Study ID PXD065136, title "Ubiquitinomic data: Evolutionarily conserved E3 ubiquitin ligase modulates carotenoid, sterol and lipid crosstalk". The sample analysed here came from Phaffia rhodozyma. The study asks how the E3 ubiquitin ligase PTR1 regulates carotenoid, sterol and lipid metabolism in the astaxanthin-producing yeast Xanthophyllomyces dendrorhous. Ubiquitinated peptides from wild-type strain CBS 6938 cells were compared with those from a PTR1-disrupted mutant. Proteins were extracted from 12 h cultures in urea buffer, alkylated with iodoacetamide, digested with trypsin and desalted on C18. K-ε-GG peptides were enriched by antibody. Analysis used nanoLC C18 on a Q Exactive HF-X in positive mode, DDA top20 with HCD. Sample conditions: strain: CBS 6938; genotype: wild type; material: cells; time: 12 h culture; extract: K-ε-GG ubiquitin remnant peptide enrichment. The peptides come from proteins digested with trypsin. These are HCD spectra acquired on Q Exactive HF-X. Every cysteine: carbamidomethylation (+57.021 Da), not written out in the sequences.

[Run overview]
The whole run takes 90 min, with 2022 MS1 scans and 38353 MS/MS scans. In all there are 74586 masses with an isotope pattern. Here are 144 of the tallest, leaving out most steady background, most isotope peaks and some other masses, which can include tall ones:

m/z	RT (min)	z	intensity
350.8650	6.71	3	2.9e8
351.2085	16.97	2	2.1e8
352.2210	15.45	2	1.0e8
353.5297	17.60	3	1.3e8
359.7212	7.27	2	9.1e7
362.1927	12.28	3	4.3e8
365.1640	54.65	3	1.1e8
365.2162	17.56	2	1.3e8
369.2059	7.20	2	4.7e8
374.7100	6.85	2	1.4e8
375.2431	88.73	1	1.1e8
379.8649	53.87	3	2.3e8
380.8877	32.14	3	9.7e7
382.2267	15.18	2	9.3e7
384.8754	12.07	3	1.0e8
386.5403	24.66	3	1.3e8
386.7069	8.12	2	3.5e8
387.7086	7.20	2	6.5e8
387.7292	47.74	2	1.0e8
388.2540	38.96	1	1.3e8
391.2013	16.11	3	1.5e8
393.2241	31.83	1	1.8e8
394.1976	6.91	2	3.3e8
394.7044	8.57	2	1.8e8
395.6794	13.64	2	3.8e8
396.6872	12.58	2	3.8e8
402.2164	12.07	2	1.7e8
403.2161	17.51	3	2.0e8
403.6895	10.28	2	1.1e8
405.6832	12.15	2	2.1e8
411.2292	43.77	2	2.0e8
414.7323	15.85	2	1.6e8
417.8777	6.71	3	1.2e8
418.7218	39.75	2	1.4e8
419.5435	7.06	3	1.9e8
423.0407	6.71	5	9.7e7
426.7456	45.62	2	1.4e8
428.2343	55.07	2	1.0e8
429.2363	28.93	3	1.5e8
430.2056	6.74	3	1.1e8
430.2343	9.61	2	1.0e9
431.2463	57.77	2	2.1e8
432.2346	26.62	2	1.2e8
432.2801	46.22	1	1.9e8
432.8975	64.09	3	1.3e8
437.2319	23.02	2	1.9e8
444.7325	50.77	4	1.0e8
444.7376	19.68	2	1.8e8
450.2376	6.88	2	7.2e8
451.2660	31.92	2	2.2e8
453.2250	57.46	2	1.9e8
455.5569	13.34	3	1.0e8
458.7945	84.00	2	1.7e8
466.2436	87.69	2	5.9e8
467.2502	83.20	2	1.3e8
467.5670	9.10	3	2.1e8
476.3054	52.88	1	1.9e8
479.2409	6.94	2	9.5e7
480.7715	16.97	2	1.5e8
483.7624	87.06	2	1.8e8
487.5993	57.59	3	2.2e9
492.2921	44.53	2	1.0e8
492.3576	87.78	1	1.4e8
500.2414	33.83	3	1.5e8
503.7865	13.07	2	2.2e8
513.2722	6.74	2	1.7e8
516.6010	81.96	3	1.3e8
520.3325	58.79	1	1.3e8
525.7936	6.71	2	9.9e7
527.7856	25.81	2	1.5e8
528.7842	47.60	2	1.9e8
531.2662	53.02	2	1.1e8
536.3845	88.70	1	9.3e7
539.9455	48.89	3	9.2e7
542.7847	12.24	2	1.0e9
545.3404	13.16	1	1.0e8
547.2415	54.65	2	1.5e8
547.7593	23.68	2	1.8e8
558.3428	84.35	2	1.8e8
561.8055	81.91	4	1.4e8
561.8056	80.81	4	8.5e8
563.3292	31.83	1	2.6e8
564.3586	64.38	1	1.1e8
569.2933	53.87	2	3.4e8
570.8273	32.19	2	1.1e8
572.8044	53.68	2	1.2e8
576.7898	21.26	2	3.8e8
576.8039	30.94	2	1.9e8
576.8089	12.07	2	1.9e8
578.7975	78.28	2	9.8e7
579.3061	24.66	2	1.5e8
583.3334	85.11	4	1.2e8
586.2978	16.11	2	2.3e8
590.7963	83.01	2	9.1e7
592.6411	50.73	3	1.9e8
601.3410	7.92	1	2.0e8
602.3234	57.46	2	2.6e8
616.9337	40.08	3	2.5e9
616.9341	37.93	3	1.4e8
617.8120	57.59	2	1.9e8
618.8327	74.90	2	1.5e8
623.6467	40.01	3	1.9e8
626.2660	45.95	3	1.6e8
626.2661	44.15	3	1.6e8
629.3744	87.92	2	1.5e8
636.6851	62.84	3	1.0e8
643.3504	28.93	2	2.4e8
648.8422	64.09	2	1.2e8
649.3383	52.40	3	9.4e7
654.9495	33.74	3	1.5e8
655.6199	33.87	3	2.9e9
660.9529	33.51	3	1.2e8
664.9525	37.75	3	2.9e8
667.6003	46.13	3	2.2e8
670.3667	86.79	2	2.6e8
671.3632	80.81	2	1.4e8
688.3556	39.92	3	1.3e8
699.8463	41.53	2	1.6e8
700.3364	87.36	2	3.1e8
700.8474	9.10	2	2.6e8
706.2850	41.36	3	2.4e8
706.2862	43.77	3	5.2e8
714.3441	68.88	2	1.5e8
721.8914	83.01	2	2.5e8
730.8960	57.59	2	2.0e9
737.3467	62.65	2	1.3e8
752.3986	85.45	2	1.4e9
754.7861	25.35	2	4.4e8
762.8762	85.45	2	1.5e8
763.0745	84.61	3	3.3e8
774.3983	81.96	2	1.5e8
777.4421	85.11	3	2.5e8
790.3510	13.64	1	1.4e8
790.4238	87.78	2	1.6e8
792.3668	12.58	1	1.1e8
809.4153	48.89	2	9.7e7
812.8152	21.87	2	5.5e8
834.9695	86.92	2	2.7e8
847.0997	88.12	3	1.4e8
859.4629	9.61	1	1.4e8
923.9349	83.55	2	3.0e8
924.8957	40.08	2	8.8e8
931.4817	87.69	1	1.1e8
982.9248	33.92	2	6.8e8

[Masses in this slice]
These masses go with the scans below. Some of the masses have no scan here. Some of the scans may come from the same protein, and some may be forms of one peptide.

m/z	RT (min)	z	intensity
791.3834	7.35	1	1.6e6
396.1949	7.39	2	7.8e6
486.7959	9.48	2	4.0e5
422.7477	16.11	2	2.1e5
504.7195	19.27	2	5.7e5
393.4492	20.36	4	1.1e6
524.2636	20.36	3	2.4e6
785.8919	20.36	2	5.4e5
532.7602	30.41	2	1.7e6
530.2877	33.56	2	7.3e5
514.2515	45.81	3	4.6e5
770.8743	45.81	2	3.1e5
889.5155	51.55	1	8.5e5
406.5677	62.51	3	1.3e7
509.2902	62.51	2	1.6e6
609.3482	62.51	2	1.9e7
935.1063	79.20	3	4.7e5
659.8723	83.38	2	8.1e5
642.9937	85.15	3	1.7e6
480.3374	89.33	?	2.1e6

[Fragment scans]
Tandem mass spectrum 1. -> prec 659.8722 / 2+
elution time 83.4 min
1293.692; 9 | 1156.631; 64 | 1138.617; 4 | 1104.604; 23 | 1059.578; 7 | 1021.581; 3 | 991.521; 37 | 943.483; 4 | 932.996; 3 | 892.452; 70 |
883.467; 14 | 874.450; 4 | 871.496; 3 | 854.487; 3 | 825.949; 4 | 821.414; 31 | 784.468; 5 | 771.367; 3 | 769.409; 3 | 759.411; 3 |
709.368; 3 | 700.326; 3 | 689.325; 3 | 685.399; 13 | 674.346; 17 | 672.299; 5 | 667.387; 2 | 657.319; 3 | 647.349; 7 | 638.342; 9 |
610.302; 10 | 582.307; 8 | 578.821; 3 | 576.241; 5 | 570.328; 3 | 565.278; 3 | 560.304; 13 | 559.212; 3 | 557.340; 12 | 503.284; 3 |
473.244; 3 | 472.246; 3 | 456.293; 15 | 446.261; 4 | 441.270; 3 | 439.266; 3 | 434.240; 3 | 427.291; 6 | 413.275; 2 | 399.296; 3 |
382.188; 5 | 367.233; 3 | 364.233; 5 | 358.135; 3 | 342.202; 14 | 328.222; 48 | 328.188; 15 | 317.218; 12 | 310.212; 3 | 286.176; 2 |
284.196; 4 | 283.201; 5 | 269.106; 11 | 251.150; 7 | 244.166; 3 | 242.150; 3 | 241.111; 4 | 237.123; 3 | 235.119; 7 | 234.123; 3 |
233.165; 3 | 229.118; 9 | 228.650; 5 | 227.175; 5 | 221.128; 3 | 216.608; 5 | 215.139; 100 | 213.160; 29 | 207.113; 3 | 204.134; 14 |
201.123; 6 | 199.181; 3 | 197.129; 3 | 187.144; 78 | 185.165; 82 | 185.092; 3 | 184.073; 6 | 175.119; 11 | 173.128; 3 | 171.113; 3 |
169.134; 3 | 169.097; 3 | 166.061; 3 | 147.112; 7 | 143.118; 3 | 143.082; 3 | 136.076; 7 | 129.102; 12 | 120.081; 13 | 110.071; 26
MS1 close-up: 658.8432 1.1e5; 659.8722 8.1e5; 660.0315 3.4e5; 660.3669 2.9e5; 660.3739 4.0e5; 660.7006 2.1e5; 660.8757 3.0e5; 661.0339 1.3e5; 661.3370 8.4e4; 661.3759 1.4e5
Peptide: TLLVAFNGGEIGK
Estimated probability: 99%
Protein: 26S proteasome regulatory complex, subunit RPN9/PSMD13 (A0A0F7SXN3, Phaffia rhodozyma)
Peak labels: 147.112 is y1+, 204.134 is y2+, 317.218 is y3+, 446.261 is y4+, 503.284 is y5+, 560.304 is y6+, 674.346 is y7+, 821.414 is y8+, 892.452 is y9+, 991.521 is y10+, 1104.604 is y11+, 215.139 is b2+, 328.222 is b3+, 427.291 is b4+, 129.102 is y1-H2O+, 657.319 is y7-NH3+, 197.129 is b2-H2O+, 310.212 is b3-H2O+, 187.144 is a2+, 399.296 is a4+, 143.118 is internal VA-CO, 171.113 is internal VA, 185.165 is internal LV-CO, 199.181 is internal LL-CO, 213.160 is internal LV, 227.175 is internal LL, 284.196 is internal LVA, 358.135 is internal NGGE, 120.081 is F immonium

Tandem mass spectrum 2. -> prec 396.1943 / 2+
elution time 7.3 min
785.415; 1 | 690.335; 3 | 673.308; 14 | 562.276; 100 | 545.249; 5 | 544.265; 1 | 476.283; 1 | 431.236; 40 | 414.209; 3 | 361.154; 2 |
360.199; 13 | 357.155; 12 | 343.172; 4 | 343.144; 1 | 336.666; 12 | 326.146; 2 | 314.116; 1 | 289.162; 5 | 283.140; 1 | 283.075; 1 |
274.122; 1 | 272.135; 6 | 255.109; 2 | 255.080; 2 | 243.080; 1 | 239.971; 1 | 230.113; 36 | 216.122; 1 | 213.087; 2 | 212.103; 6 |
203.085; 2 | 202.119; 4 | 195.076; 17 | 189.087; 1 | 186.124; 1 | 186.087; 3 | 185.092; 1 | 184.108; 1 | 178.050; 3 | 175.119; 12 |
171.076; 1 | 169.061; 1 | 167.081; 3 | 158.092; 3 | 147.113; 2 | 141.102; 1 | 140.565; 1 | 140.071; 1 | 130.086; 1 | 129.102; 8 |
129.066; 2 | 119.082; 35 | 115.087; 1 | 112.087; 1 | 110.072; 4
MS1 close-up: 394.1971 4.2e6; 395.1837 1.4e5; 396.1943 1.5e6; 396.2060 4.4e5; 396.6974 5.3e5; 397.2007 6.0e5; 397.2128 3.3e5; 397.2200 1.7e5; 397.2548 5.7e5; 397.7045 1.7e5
Peptide: TQMAANR
Estimated probability: 99%
Protein: Mitochondrial carrier (A0A0F7SJV1, Phaffia rhodozyma)
Peak labels: 175.119 is y1+, 289.162 is y2+, 360.199 is y3+, 431.236 is y4+, 216.122 is y4++, 562.276 is y5+, 690.335 is y6+, 230.113 is b2+, 361.154 is b3+, 158.092 is y1-NH3+, 272.135 is y2-NH3+, 343.172 is y3-NH3+, 414.209 is y4-NH3+, 545.249 is y5-NH3+, 673.308 is y6-NH3+, 212.103 is b2-H2O+, 213.087 is b2-NH3+, 343.144 is b3-H2O+, 202.119 is a2+, 186.087 is internal AN, 203.085 is internal MA, 274.122 is internal MAA, 112.087 is R-NH3 immonium

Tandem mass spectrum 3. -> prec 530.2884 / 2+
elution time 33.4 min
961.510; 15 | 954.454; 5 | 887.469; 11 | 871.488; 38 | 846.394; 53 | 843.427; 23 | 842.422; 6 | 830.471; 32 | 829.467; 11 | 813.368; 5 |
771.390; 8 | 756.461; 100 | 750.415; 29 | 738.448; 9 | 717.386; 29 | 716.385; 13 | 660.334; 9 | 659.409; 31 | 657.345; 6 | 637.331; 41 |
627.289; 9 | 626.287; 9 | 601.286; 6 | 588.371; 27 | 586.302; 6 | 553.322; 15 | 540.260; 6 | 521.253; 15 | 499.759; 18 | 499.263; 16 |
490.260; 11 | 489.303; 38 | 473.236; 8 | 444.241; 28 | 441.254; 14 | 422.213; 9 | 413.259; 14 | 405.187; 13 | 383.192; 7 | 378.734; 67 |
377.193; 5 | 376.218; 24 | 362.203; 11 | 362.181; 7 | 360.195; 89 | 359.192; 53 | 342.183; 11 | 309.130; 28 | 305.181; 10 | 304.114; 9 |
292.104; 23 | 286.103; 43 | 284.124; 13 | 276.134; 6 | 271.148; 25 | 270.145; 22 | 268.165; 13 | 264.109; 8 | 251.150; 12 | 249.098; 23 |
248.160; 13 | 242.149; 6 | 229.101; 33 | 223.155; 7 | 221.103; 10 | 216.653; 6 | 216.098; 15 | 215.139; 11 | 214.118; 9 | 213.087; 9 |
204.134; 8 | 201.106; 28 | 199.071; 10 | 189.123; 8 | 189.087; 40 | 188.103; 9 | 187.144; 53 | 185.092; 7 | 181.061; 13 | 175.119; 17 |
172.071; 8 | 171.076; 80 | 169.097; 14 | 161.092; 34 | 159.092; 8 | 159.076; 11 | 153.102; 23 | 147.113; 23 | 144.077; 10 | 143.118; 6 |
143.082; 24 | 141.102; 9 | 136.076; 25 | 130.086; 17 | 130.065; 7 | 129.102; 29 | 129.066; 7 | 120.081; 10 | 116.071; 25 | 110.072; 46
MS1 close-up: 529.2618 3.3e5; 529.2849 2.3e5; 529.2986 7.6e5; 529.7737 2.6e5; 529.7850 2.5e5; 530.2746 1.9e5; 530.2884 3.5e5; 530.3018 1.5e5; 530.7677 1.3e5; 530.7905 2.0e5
Peptide: STDPAVLAGTK
Estimated probability: 99%
Protein: Mitochondrial carrier (A0A0F7SJV1, Phaffia rhodozyma)
Peak labels: 147.113 is y1+, 248.160 is y2+, 305.181 is y3+, 376.218 is y4+, 489.303 is y5+, 588.371 is y6+, 659.409 is y7+, 756.461 is y8+, 378.734 is y8++, 871.488 is y9+, 189.087 is b2+, 304.114 is b3+, 129.102 is y1-H2O+, 130.086 is y1-NH3+, 359.192 is y4-NH3+, 738.448 is y8-H2O+, 171.076 is b2-H2O+, 286.103 is b3-H2O+, 161.092 is a2+, 242.149 is internal LAG, 268.165 is internal PAV, 284.124 is internal DPA, 383.192 is internal DPAV

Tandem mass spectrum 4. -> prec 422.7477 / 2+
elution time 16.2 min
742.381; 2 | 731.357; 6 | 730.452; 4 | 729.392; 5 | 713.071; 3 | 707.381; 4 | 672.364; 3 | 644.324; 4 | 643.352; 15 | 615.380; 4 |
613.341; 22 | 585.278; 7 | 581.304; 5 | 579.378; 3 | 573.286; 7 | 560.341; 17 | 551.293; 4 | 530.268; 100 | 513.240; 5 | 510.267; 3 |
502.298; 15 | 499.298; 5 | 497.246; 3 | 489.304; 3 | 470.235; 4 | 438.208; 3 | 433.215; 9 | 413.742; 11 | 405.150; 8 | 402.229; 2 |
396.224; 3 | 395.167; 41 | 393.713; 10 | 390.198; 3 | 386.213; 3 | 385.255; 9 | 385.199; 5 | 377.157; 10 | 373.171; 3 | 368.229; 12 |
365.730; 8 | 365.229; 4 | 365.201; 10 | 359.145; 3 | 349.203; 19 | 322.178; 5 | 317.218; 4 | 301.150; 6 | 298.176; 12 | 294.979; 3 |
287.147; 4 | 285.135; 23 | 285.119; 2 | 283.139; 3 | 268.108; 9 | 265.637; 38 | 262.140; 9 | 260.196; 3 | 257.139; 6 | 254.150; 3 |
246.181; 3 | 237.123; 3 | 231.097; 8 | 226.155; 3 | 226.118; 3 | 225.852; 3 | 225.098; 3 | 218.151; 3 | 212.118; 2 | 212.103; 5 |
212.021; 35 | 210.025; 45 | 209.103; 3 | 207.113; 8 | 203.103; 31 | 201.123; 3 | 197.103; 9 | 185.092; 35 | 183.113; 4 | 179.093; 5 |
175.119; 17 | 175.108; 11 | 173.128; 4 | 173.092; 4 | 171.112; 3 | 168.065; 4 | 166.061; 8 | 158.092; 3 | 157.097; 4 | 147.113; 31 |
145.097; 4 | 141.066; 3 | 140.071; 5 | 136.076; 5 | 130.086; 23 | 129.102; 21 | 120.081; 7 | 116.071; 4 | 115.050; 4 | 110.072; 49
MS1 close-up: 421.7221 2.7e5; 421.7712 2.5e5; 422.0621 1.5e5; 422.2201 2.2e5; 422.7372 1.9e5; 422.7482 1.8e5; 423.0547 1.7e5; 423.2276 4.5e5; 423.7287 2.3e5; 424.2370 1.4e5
Peptide: QTIGQAVK
Estimated probability: 80%
Protein: Mitochondrial carrier (A0A0F7SJV1, Phaffia rhodozyma), if the peptide is right
Peak labels: 147.113 is y1+, 246.181 is y2+, 317.218 is y3+, 502.298 is y5+, 615.380 is y6+, 129.102 is y1-H2O+, 130.086 is y1-NH3+, 212.103 is b2-H2O+, 510.267 is b5-H2O+, 581.304 is b6-H2O+, 413.742 is p-H2O++

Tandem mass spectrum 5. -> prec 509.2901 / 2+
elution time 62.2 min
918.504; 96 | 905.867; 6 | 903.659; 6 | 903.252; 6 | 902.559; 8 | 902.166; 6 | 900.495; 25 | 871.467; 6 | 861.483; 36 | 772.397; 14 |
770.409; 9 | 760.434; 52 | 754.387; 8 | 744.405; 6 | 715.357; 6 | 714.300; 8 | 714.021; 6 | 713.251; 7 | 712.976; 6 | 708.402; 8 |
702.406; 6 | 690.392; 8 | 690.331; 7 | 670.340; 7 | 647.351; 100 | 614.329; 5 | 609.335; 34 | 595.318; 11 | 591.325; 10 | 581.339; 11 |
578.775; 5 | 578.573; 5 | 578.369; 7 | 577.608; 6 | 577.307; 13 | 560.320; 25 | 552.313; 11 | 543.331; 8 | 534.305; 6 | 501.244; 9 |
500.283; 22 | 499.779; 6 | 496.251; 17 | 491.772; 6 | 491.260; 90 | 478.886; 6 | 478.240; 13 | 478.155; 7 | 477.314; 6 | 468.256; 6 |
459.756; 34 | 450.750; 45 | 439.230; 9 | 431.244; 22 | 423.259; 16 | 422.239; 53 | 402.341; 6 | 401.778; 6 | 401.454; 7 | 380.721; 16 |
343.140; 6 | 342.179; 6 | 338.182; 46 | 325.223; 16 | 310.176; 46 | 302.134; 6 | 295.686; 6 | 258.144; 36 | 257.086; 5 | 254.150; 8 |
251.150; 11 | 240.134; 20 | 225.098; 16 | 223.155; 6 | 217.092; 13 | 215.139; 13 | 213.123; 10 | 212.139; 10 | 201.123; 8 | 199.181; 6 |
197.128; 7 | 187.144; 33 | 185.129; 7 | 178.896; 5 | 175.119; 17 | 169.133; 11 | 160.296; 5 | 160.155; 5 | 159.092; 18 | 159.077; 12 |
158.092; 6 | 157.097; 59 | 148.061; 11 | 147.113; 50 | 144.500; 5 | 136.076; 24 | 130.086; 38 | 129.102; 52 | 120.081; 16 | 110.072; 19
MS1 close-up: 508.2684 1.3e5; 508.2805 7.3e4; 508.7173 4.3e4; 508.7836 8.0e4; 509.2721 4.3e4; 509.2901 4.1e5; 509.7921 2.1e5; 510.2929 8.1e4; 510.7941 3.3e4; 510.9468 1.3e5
Peptide: VGTLSHIYK
Estimated probability: 99%
Protein: Mitochondrial carrier (A0A0F7SJV1, Phaffia rhodozyma)
Peak labels: 147.113 is y1+, 310.176 is y2+, 423.259 is y3+, 560.320 is y4+, 647.351 is y5+, 760.434 is y6+, 380.721 is y6++, 861.483 is y7+, 431.244 is y7++, 918.504 is y8+, 459.756 is y8++, 157.097 is b2+, 258.144 is b3+, 595.318 is b6+, 708.402 is b7+, 871.467 is b8+, 130.086 is y1-NH3+, 422.239 is y7-H2O++, 900.495 is y8-H2O+, 450.750 is y8-H2O++, 240.134 is b3-H2O+, 577.307 is b6-H2O+, 690.392 is b7-H2O+, 129.102 is a2+, 500.283 is p-H2O++, 159.077 is internal GT, 187.144 is internal TL-CO, 197.128 is internal TL-H2O, 201.123 is internal LS, 215.139 is internal TL, 223.155 is internal HI-CO, 225.098 is internal SH, 251.150 is internal HI, 338.182 is internal LSH, 439.230 is internal TLSH, 501.244 is internal SHIY, 110.072 is H immonium, 136.076 is Y immonium

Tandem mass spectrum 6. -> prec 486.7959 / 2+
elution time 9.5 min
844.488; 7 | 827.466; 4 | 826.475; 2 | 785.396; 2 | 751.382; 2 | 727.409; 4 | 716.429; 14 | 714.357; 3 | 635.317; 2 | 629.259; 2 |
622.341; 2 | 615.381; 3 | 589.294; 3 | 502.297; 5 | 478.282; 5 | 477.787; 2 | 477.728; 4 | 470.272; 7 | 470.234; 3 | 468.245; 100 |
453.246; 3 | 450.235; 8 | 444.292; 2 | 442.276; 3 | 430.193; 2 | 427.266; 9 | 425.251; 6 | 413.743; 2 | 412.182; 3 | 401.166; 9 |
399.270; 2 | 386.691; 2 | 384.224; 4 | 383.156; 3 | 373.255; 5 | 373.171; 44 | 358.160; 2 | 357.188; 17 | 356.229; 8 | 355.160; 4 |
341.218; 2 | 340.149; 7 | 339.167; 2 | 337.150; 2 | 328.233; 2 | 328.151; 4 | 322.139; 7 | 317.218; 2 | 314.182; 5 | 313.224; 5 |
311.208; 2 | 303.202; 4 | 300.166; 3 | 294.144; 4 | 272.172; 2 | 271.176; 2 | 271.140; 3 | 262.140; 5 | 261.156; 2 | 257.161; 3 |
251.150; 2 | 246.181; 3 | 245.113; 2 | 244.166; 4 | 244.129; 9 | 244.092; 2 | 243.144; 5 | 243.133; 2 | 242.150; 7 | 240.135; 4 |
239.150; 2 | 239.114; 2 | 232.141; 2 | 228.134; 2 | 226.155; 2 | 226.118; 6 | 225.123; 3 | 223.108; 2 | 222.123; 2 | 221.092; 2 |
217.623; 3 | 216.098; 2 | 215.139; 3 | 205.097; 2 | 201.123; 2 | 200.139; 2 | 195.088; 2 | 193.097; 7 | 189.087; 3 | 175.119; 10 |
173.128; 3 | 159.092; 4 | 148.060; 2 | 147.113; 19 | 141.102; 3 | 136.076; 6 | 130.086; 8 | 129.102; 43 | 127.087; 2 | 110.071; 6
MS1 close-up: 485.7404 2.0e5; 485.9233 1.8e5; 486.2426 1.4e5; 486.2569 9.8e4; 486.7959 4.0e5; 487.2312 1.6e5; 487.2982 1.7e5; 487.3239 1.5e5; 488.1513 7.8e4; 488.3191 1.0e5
Peptide: KQTIGQAVK
Estimated probability: 99%
Protein: Mitochondrial carrier (A0A0F7SJV1, Phaffia rhodozyma)
Peak labels: 147.113 is y1+, 246.181 is y2+, 317.218 is y3+, 502.297 is y5+, 615.381 is y6+, 716.429 is y7+, 844.488 is y8+, 257.161 is b2+, 727.409 is b7+, 826.475 is b8+, 413.743 is b8++, 129.102 is y1-H2O+, 130.086 is y1-NH3+, 427.266 is y4-H2O+, 827.466 is y8-NH3+, 239.150 is b2-H2O+, 240.135 is b2-NH3+, 477.787 is p-H2O++, 478.282 is p-NH3++

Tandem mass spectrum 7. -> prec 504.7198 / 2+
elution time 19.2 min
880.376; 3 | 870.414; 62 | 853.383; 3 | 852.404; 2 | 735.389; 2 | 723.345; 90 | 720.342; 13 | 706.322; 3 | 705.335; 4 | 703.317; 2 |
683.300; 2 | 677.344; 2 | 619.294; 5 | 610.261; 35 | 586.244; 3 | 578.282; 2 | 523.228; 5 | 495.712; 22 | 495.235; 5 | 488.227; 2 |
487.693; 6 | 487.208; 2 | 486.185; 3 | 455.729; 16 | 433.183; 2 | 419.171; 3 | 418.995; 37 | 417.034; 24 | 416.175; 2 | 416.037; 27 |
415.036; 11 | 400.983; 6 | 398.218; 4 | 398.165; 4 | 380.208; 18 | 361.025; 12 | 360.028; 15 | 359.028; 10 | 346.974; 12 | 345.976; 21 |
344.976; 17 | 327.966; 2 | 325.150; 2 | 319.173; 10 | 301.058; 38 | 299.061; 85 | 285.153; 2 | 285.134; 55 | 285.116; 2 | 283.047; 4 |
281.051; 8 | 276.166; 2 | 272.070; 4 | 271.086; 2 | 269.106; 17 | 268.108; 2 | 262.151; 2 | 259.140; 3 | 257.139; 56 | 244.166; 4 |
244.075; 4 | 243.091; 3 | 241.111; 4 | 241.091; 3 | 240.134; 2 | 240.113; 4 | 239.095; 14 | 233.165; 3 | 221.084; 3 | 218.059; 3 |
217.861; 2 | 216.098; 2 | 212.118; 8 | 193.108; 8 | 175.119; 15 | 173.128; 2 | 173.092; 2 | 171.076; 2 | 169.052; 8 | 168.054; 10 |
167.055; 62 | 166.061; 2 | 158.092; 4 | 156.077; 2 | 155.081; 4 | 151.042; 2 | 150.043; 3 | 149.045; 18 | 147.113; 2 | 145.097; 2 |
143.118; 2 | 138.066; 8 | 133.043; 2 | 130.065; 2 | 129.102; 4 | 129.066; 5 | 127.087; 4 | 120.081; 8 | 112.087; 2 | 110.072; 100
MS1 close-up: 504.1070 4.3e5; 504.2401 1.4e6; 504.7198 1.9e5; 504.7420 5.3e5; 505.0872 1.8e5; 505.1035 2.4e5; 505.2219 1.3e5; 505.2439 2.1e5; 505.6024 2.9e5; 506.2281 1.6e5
Peptide: QCTNWGSR
Estimated probability: 90%
Protein: Mitochondrial carrier (A0A0F7SJV1, Phaffia rhodozyma)
Peak labels: 175.119 is y1+, 262.151 is y2+, 319.173 is y3+, 619.294 is y5+, 720.342 is y6+, 880.376 is y7+, 158.092 is y1-NH3+, 488.227 is y4-NH3+, 703.317 is y6-NH3+, 271.086 is b2-H2O+, 272.070 is b2-NH3+, 495.712 is p-H2O++, 112.087 is R-NH3 immonium, 133.043 is C(cam) immonium
Another precursor seems to contribute: HFLSSCTR, charge 2, m/z 504.24; its peaks: 276.166 is y2+, 285.134 is b2+, 398.218 is b3+, 523.228 is y4+, 610.261 is y5+, 723.345 is y6+, 870.414 is y7+

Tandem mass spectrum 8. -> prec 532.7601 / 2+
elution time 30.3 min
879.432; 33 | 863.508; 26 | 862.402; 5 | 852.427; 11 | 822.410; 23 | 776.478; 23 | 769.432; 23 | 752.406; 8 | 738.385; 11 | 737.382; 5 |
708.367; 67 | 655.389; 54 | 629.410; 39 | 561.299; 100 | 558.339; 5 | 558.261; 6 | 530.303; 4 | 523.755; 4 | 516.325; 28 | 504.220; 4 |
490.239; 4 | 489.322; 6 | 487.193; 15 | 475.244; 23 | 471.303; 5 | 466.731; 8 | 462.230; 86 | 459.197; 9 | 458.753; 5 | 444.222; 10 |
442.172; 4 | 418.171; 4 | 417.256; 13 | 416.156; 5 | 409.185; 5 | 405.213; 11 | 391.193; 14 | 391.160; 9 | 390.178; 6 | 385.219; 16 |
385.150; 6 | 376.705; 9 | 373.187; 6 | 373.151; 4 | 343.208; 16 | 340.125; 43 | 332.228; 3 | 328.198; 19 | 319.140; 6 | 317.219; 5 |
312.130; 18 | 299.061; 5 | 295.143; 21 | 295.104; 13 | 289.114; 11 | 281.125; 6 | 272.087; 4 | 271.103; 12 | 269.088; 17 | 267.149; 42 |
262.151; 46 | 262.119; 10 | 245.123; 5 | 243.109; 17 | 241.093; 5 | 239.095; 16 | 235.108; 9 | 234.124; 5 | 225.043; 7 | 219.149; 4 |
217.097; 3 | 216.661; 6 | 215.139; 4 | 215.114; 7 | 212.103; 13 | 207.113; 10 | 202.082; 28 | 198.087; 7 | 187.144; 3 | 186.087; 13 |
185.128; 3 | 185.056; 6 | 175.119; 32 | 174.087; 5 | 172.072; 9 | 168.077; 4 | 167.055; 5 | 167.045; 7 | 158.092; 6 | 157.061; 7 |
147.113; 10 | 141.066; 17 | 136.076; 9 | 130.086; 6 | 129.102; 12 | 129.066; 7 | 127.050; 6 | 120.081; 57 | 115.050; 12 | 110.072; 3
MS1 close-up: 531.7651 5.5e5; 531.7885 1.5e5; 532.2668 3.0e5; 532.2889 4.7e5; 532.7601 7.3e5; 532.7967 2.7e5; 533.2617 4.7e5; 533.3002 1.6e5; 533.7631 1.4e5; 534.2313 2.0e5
Peptide: GGAGNFVAESR
Estimated probability: 99%
Protein: Uncharacterized protein (A0A0F7SU67, Phaffia rhodozyma)
Peak labels: 175.119 is y1+, 262.151 is y2+, 391.193 is y3+, 462.230 is y4+, 561.299 is y5+, 708.367 is y6+, 822.410 is y7+, 879.432 is y8+, 115.050 is b2+, 186.087 is b3+, 243.109 is b4+, 504.220 is b6+, 245.123 is y2-NH3+, 373.187 is y3-H2O+, 444.222 is y4-H2O+, 862.402 is y8-NH3+, 466.731 is y9-H2O++, 168.077 is b3-H2O+, 340.125 is b5-NH3+, 487.193 is b6-NH3+, 158.092 is a3+, 215.114 is a4+, 523.755 is p-H2O++, 129.066 is internal GA, 172.072 is internal GN, 234.124 is internal NF-CO, 262.119 is internal NF, 319.140 is internal GNF, 390.178 is internal AGNF, 120.081 is F immonium

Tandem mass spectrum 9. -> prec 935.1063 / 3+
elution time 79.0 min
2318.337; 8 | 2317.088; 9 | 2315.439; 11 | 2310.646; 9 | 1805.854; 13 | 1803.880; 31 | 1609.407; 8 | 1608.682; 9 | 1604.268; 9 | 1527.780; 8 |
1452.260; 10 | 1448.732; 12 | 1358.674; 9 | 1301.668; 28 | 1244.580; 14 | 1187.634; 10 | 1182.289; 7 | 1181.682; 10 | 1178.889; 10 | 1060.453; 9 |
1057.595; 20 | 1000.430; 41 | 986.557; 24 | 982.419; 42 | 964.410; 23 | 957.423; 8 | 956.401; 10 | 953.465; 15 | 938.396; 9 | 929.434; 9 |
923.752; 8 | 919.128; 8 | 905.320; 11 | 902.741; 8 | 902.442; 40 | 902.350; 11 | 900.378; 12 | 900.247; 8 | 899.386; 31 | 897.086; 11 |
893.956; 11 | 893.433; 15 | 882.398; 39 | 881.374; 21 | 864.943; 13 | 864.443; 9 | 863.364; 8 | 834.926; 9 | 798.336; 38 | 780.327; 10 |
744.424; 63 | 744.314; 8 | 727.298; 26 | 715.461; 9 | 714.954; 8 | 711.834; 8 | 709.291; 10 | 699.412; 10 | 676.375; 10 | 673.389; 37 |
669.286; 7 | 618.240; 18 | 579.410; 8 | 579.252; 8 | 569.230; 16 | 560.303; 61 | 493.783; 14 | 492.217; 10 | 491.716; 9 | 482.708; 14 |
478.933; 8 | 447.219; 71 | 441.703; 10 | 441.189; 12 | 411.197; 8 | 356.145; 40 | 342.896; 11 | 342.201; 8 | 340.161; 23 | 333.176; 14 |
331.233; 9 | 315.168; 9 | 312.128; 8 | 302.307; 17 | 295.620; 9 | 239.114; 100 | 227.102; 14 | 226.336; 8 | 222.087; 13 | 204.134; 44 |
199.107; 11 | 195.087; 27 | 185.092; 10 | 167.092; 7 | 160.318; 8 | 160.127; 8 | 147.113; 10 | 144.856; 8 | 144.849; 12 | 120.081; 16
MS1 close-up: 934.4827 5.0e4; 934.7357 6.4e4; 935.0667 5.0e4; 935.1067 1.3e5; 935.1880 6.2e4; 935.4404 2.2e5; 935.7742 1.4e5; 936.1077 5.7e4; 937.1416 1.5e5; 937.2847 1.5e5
Peptide: THTNDSAATTPEEFDEAK(+114.04)AIINEGK
Estimated probability: 99%
Protein: Uncharacterized protein (A0A0F7SU67, Phaffia rhodozyma)
Peak labels: 147.113 is y1+, 204.134 is y2+, 333.176 is y3+, 167.092 is y3++, 447.219 is y4+, 560.303 is y5+, 673.389 is y6+, 744.424 is y7+, 986.557 is y8+, 493.783 is y8++, 1057.595 is y9+, 1301.668 is y11+, 1448.732 is y12+, 1803.880 is y15+, 902.442 is y15++, 239.114 is b2+, 340.161 is b3+, 569.230 is b5+, 727.298 is b7+, 798.336 is b8+, 899.386 is b9+, 1000.430 is b10+, 315.168 is y3-H2O+, 893.433 is y15-H2O++, 709.291 is b7-H2O+, 780.327 is b8-H2O+, 881.374 is b9-H2O+, 441.189 is b9-H2O++, 982.419 is b10-H2O+, 491.716 is b10-H2O++, 669.286 is b13-H2O++, 900.378 is b17-H2O++, 929.434 is p-NH3+++, 199.107 is internal TP, 227.102 is internal PE, 356.145 is internal PEE, 618.240 is internal PEEFD, 120.081 is F immonium, 492.217 is b10-H2O++ M+1

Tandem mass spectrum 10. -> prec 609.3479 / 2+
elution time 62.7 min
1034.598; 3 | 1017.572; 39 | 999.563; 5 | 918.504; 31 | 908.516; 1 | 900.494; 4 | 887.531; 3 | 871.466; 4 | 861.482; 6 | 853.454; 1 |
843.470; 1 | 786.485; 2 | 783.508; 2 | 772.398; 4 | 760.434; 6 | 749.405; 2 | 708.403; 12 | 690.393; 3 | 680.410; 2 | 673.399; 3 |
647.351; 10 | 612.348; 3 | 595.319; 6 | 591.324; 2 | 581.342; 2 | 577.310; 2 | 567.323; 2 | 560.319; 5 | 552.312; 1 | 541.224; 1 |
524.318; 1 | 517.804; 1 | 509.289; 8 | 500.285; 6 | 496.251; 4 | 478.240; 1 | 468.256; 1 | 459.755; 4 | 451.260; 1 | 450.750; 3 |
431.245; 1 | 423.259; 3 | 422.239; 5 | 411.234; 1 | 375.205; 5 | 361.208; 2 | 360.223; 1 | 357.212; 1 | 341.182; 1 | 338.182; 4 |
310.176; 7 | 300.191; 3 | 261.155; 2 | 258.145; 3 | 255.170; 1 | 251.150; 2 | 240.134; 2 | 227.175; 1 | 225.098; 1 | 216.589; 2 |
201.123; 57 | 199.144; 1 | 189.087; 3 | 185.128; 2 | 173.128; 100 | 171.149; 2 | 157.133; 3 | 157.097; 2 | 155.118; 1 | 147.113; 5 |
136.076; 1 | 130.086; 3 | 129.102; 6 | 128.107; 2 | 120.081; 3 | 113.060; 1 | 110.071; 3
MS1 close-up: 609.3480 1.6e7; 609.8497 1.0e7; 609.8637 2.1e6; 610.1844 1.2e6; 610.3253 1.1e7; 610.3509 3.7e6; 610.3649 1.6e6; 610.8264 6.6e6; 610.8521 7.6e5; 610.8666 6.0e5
Relative to scan 5, the neutral mass is about 200.12 Da heavier. The two peak together, so the shorter may have broken off the longer in the ion source. The peaks in common include that scan's y3+, y4+, y5+, y6+, y7+, y7++, y8+ and y8++. Shifted by that mass: scan 5's b2+ to 357.212 (b4+ here), b7+ to 908.516 (b9+ here).
Peptide: TVVGTLSHIYK
Estimated probability: 99%
Protein: Mitochondrial carrier (A0A0F7SJV1, Phaffia rhodozyma)
Peak labels: 147.113 is y1+, 310.176 is y2+, 423.259 is y3+, 560.319 is y4+, 647.351 is y5+, 760.434 is y6+, 861.482 is y7+, 431.245 is y7++, 918.504 is y8+, 459.755 is y8++, 1017.572 is y9+, 509.289 is y9++, 201.123 is b2+, 300.191 is b3+, 357.212 is b4+, 908.516 is b9+, 129.102 is y1-H2O+, 130.086 is y1-NH3+, 843.470 is y7-H2O+, 422.239 is y7-H2O++, 900.494 is y8-H2O+, 450.750 is y8-H2O++, 999.563 is y9-H2O+, 500.285 is y9-H2O++, 173.128 is a2+, 157.097 is internal VG, 171.149 is internal VV-CO, 199.144 is internal VV, 225.098 is internal SH, 240.134 is internal VGT-H2O, 251.150 is internal HI, 258.145 is internal VGT, 338.182 is internal LSH, 110.071 is H immonium, 136.076 is Y immonium

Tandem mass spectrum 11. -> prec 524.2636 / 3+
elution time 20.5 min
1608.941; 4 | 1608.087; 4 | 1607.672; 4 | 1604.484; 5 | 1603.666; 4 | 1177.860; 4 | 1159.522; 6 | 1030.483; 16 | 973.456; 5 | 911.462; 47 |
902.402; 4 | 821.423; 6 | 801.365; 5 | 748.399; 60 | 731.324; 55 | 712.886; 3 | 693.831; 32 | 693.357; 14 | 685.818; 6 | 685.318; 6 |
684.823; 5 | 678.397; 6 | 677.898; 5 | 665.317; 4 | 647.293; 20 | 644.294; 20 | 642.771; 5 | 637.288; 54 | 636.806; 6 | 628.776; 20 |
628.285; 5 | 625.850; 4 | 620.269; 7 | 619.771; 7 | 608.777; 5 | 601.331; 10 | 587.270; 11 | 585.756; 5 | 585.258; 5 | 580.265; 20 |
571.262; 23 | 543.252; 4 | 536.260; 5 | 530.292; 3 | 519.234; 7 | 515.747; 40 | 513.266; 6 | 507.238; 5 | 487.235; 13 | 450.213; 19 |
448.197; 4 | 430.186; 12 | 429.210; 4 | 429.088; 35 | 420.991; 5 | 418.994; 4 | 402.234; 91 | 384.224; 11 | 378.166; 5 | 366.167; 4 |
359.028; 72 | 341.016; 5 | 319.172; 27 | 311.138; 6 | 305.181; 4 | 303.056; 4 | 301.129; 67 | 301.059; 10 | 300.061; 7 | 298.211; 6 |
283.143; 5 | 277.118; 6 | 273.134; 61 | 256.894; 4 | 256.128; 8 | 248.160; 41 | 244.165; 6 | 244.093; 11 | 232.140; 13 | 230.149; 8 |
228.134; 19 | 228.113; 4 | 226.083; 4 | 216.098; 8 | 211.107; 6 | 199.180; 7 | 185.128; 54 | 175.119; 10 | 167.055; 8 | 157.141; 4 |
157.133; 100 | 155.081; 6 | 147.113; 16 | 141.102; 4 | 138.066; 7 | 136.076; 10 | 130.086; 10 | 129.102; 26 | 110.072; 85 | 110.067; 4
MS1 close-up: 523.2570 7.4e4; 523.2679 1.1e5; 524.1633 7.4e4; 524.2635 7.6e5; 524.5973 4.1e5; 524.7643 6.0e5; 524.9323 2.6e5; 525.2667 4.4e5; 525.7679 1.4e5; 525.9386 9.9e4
Peptide: AIINEGK(+114.04)SGHMSGR
Estimated probability: 99%
Protein: Uncharacterized protein (A0A0F7SU67, Phaffia rhodozyma)
Peak labels: 175.119 is y1+, 232.140 is y2+, 319.172 is y3+, 450.213 is y4+, 587.270 is y5+, 644.294 is y6+, 731.324 is y7+, 366.167 is y7++, 973.456 is y8+, 487.235 is y8++, 1030.483 is y9+, 515.747 is y9++, 1159.522 is y10+, 580.265 is y10++, 637.288 is y11++, 693.831 is y12++, 185.128 is b2+, 298.211 is b3+, 571.262 is y10-H2O++, 628.285 is y11-H2O++, 628.776 is y11-NH3++, 684.823 is y12-H2O++, 685.318 is y12-NH3++, 157.133 is a2+, 216.098 is internal NE-CO, 226.083 is internal NE-H2O, 228.134 is internal IN, 244.093 is internal NE, 429.210 is internal EGK(+114.04), 543.252 is internal NEGK(+114.04), 110.072 is H immonium, 685.818 is y12-NH3++ M+1
Another precursor seems to contribute: HYFAQPGTK, charge 2, m/z 524.76; its peaks: 147.113 is y1+, 248.160 is y2+, 301.129 is b2+, 305.181 is y3+, 402.234 is y4+, 448.197 is b3+, 519.234 is b4+, 530.292 is y5+, 601.331 is y6+, 647.293 is b5+, 748.399 is y7+, 801.365 is b7+, 911.462 is y8+

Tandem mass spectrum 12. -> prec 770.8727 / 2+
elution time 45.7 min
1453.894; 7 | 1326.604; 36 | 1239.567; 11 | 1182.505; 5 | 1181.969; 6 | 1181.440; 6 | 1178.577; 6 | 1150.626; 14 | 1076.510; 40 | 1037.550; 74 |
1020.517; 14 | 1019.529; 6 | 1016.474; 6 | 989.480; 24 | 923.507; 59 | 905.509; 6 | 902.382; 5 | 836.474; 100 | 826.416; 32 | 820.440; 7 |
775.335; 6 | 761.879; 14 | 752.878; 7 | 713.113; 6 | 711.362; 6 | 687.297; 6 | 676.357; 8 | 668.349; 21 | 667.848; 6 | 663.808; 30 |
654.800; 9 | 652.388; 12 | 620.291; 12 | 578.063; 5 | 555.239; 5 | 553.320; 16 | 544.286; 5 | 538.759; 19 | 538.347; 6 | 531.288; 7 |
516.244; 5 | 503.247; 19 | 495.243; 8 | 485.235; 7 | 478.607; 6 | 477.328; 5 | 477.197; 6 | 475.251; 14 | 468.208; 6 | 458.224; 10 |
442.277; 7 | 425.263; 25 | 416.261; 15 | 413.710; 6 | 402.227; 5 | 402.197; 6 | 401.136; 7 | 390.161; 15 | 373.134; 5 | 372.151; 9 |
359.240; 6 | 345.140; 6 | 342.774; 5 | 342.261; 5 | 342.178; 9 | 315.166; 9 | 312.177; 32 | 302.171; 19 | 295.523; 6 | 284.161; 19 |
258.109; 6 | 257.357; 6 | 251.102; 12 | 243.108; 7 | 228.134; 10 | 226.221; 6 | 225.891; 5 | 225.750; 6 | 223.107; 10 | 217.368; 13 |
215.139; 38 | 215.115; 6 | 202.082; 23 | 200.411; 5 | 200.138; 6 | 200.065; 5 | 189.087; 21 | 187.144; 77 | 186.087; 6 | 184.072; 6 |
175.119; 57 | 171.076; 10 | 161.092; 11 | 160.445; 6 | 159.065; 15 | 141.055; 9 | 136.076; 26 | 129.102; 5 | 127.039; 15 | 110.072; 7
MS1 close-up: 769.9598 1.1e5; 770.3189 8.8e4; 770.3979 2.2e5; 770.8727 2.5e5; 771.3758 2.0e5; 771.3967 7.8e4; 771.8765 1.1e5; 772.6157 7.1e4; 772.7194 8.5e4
Peptide: TLSYSYGTHDIQR
Estimated probability: 99%
Protein: Protein required for meiotic chromosome segregation (A0A0F7SUN4, Phaffia rhodozyma)
Peak labels: 175.119 is y1+, 416.261 is y3+, 531.288 is y4+, 668.349 is y5+, 826.416 is y7+, 413.710 is y7++, 989.480 is y8+, 495.243 is y8++, 1076.510 is y9+, 538.759 is y9++, 1239.567 is y10+, 620.291 is y10++, 1326.604 is y11+, 663.808 is y11++, 215.139 is b2+, 302.171 is b3+, 654.800 is y11-H2O++, 284.161 is b3-H2O+, 187.144 is a2+, 110.072 is H immonium, 136.076 is Y immonium

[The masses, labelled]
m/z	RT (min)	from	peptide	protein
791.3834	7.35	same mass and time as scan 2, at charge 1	TQMAANR	Mitochondrial carrier (A0A0F7SJV1)
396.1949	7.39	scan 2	TQMAANR	Mitochondrial carrier (A0A0F7SJV1)
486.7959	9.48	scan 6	KQTIGQAVK	Mitochondrial carrier (A0A0F7SJV1)
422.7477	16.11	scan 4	QTIGQAVK (uncertain)	Mitochondrial carrier (A0A0F7SJV1), if the peptide is right
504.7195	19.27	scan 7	QCTNWGSR	Mitochondrial carrier (A0A0F7SJV1)
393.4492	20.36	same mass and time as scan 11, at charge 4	AIINEGK(+114.04)SGHMSGR	Uncharacterized protein (A0A0F7SU67)
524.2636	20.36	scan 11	AIINEGK(+114.04)SGHMSGR	Uncharacterized protein (A0A0F7SU67)
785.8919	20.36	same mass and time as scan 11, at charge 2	AIINEGK(+114.04)SGHMSGR	Uncharacterized protein (A0A0F7SU67)
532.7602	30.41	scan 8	GGAGNFVAESR	Uncharacterized protein (A0A0F7SU67)
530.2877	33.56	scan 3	STDPAVLAGTK	Mitochondrial carrier (A0A0F7SJV1)
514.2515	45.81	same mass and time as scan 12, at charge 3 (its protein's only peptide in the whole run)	TLSYSYGTHDIQR	Protein required for meiotic chromosome segregation (A0A0F7SUN4) (rests on one peptide)
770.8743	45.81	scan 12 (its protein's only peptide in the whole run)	TLSYSYGTHDIQR	Protein required for meiotic chromosome segregation (A0A0F7SUN4) (rests on one peptide)
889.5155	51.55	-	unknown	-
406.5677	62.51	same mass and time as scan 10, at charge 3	TVVGTLSHIYK	Mitochondrial carrier (A0A0F7SJV1)
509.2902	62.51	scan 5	VGTLSHIYK	Mitochondrial carrier (A0A0F7SJV1)
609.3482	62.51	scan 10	TVVGTLSHIYK	Mitochondrial carrier (A0A0F7SJV1)
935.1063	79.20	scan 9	THTNDSAATTPEEFDEAK(+114.04)AIINEGK	Uncharacterized protein (A0A0F7SU67)
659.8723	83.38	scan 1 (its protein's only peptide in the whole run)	TLLVAFNGGEIGK	26S proteasome regulatory complex, subunit RPN9/PSMD13 (A0A0F7SXN3) (rests on one peptide)
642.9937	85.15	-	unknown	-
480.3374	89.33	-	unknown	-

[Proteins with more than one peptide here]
- Scans 2, 3, 5, 6, 7 and 10: 6 peptides of Mitochondrial carrier (A0A0F7SJV1, Phaffia rhodozyma). These scans cover residues 41-56, 177-184, 242-252 and 255-265 of its 304 residues. Scan 4 may belong here too.
- Scans 8, 9 and 11: 3 peptides of Uncharacterized protein (A0A0F7SU67, Phaffia rhodozyma). These scans cover residues 208-250 of its 279 residues.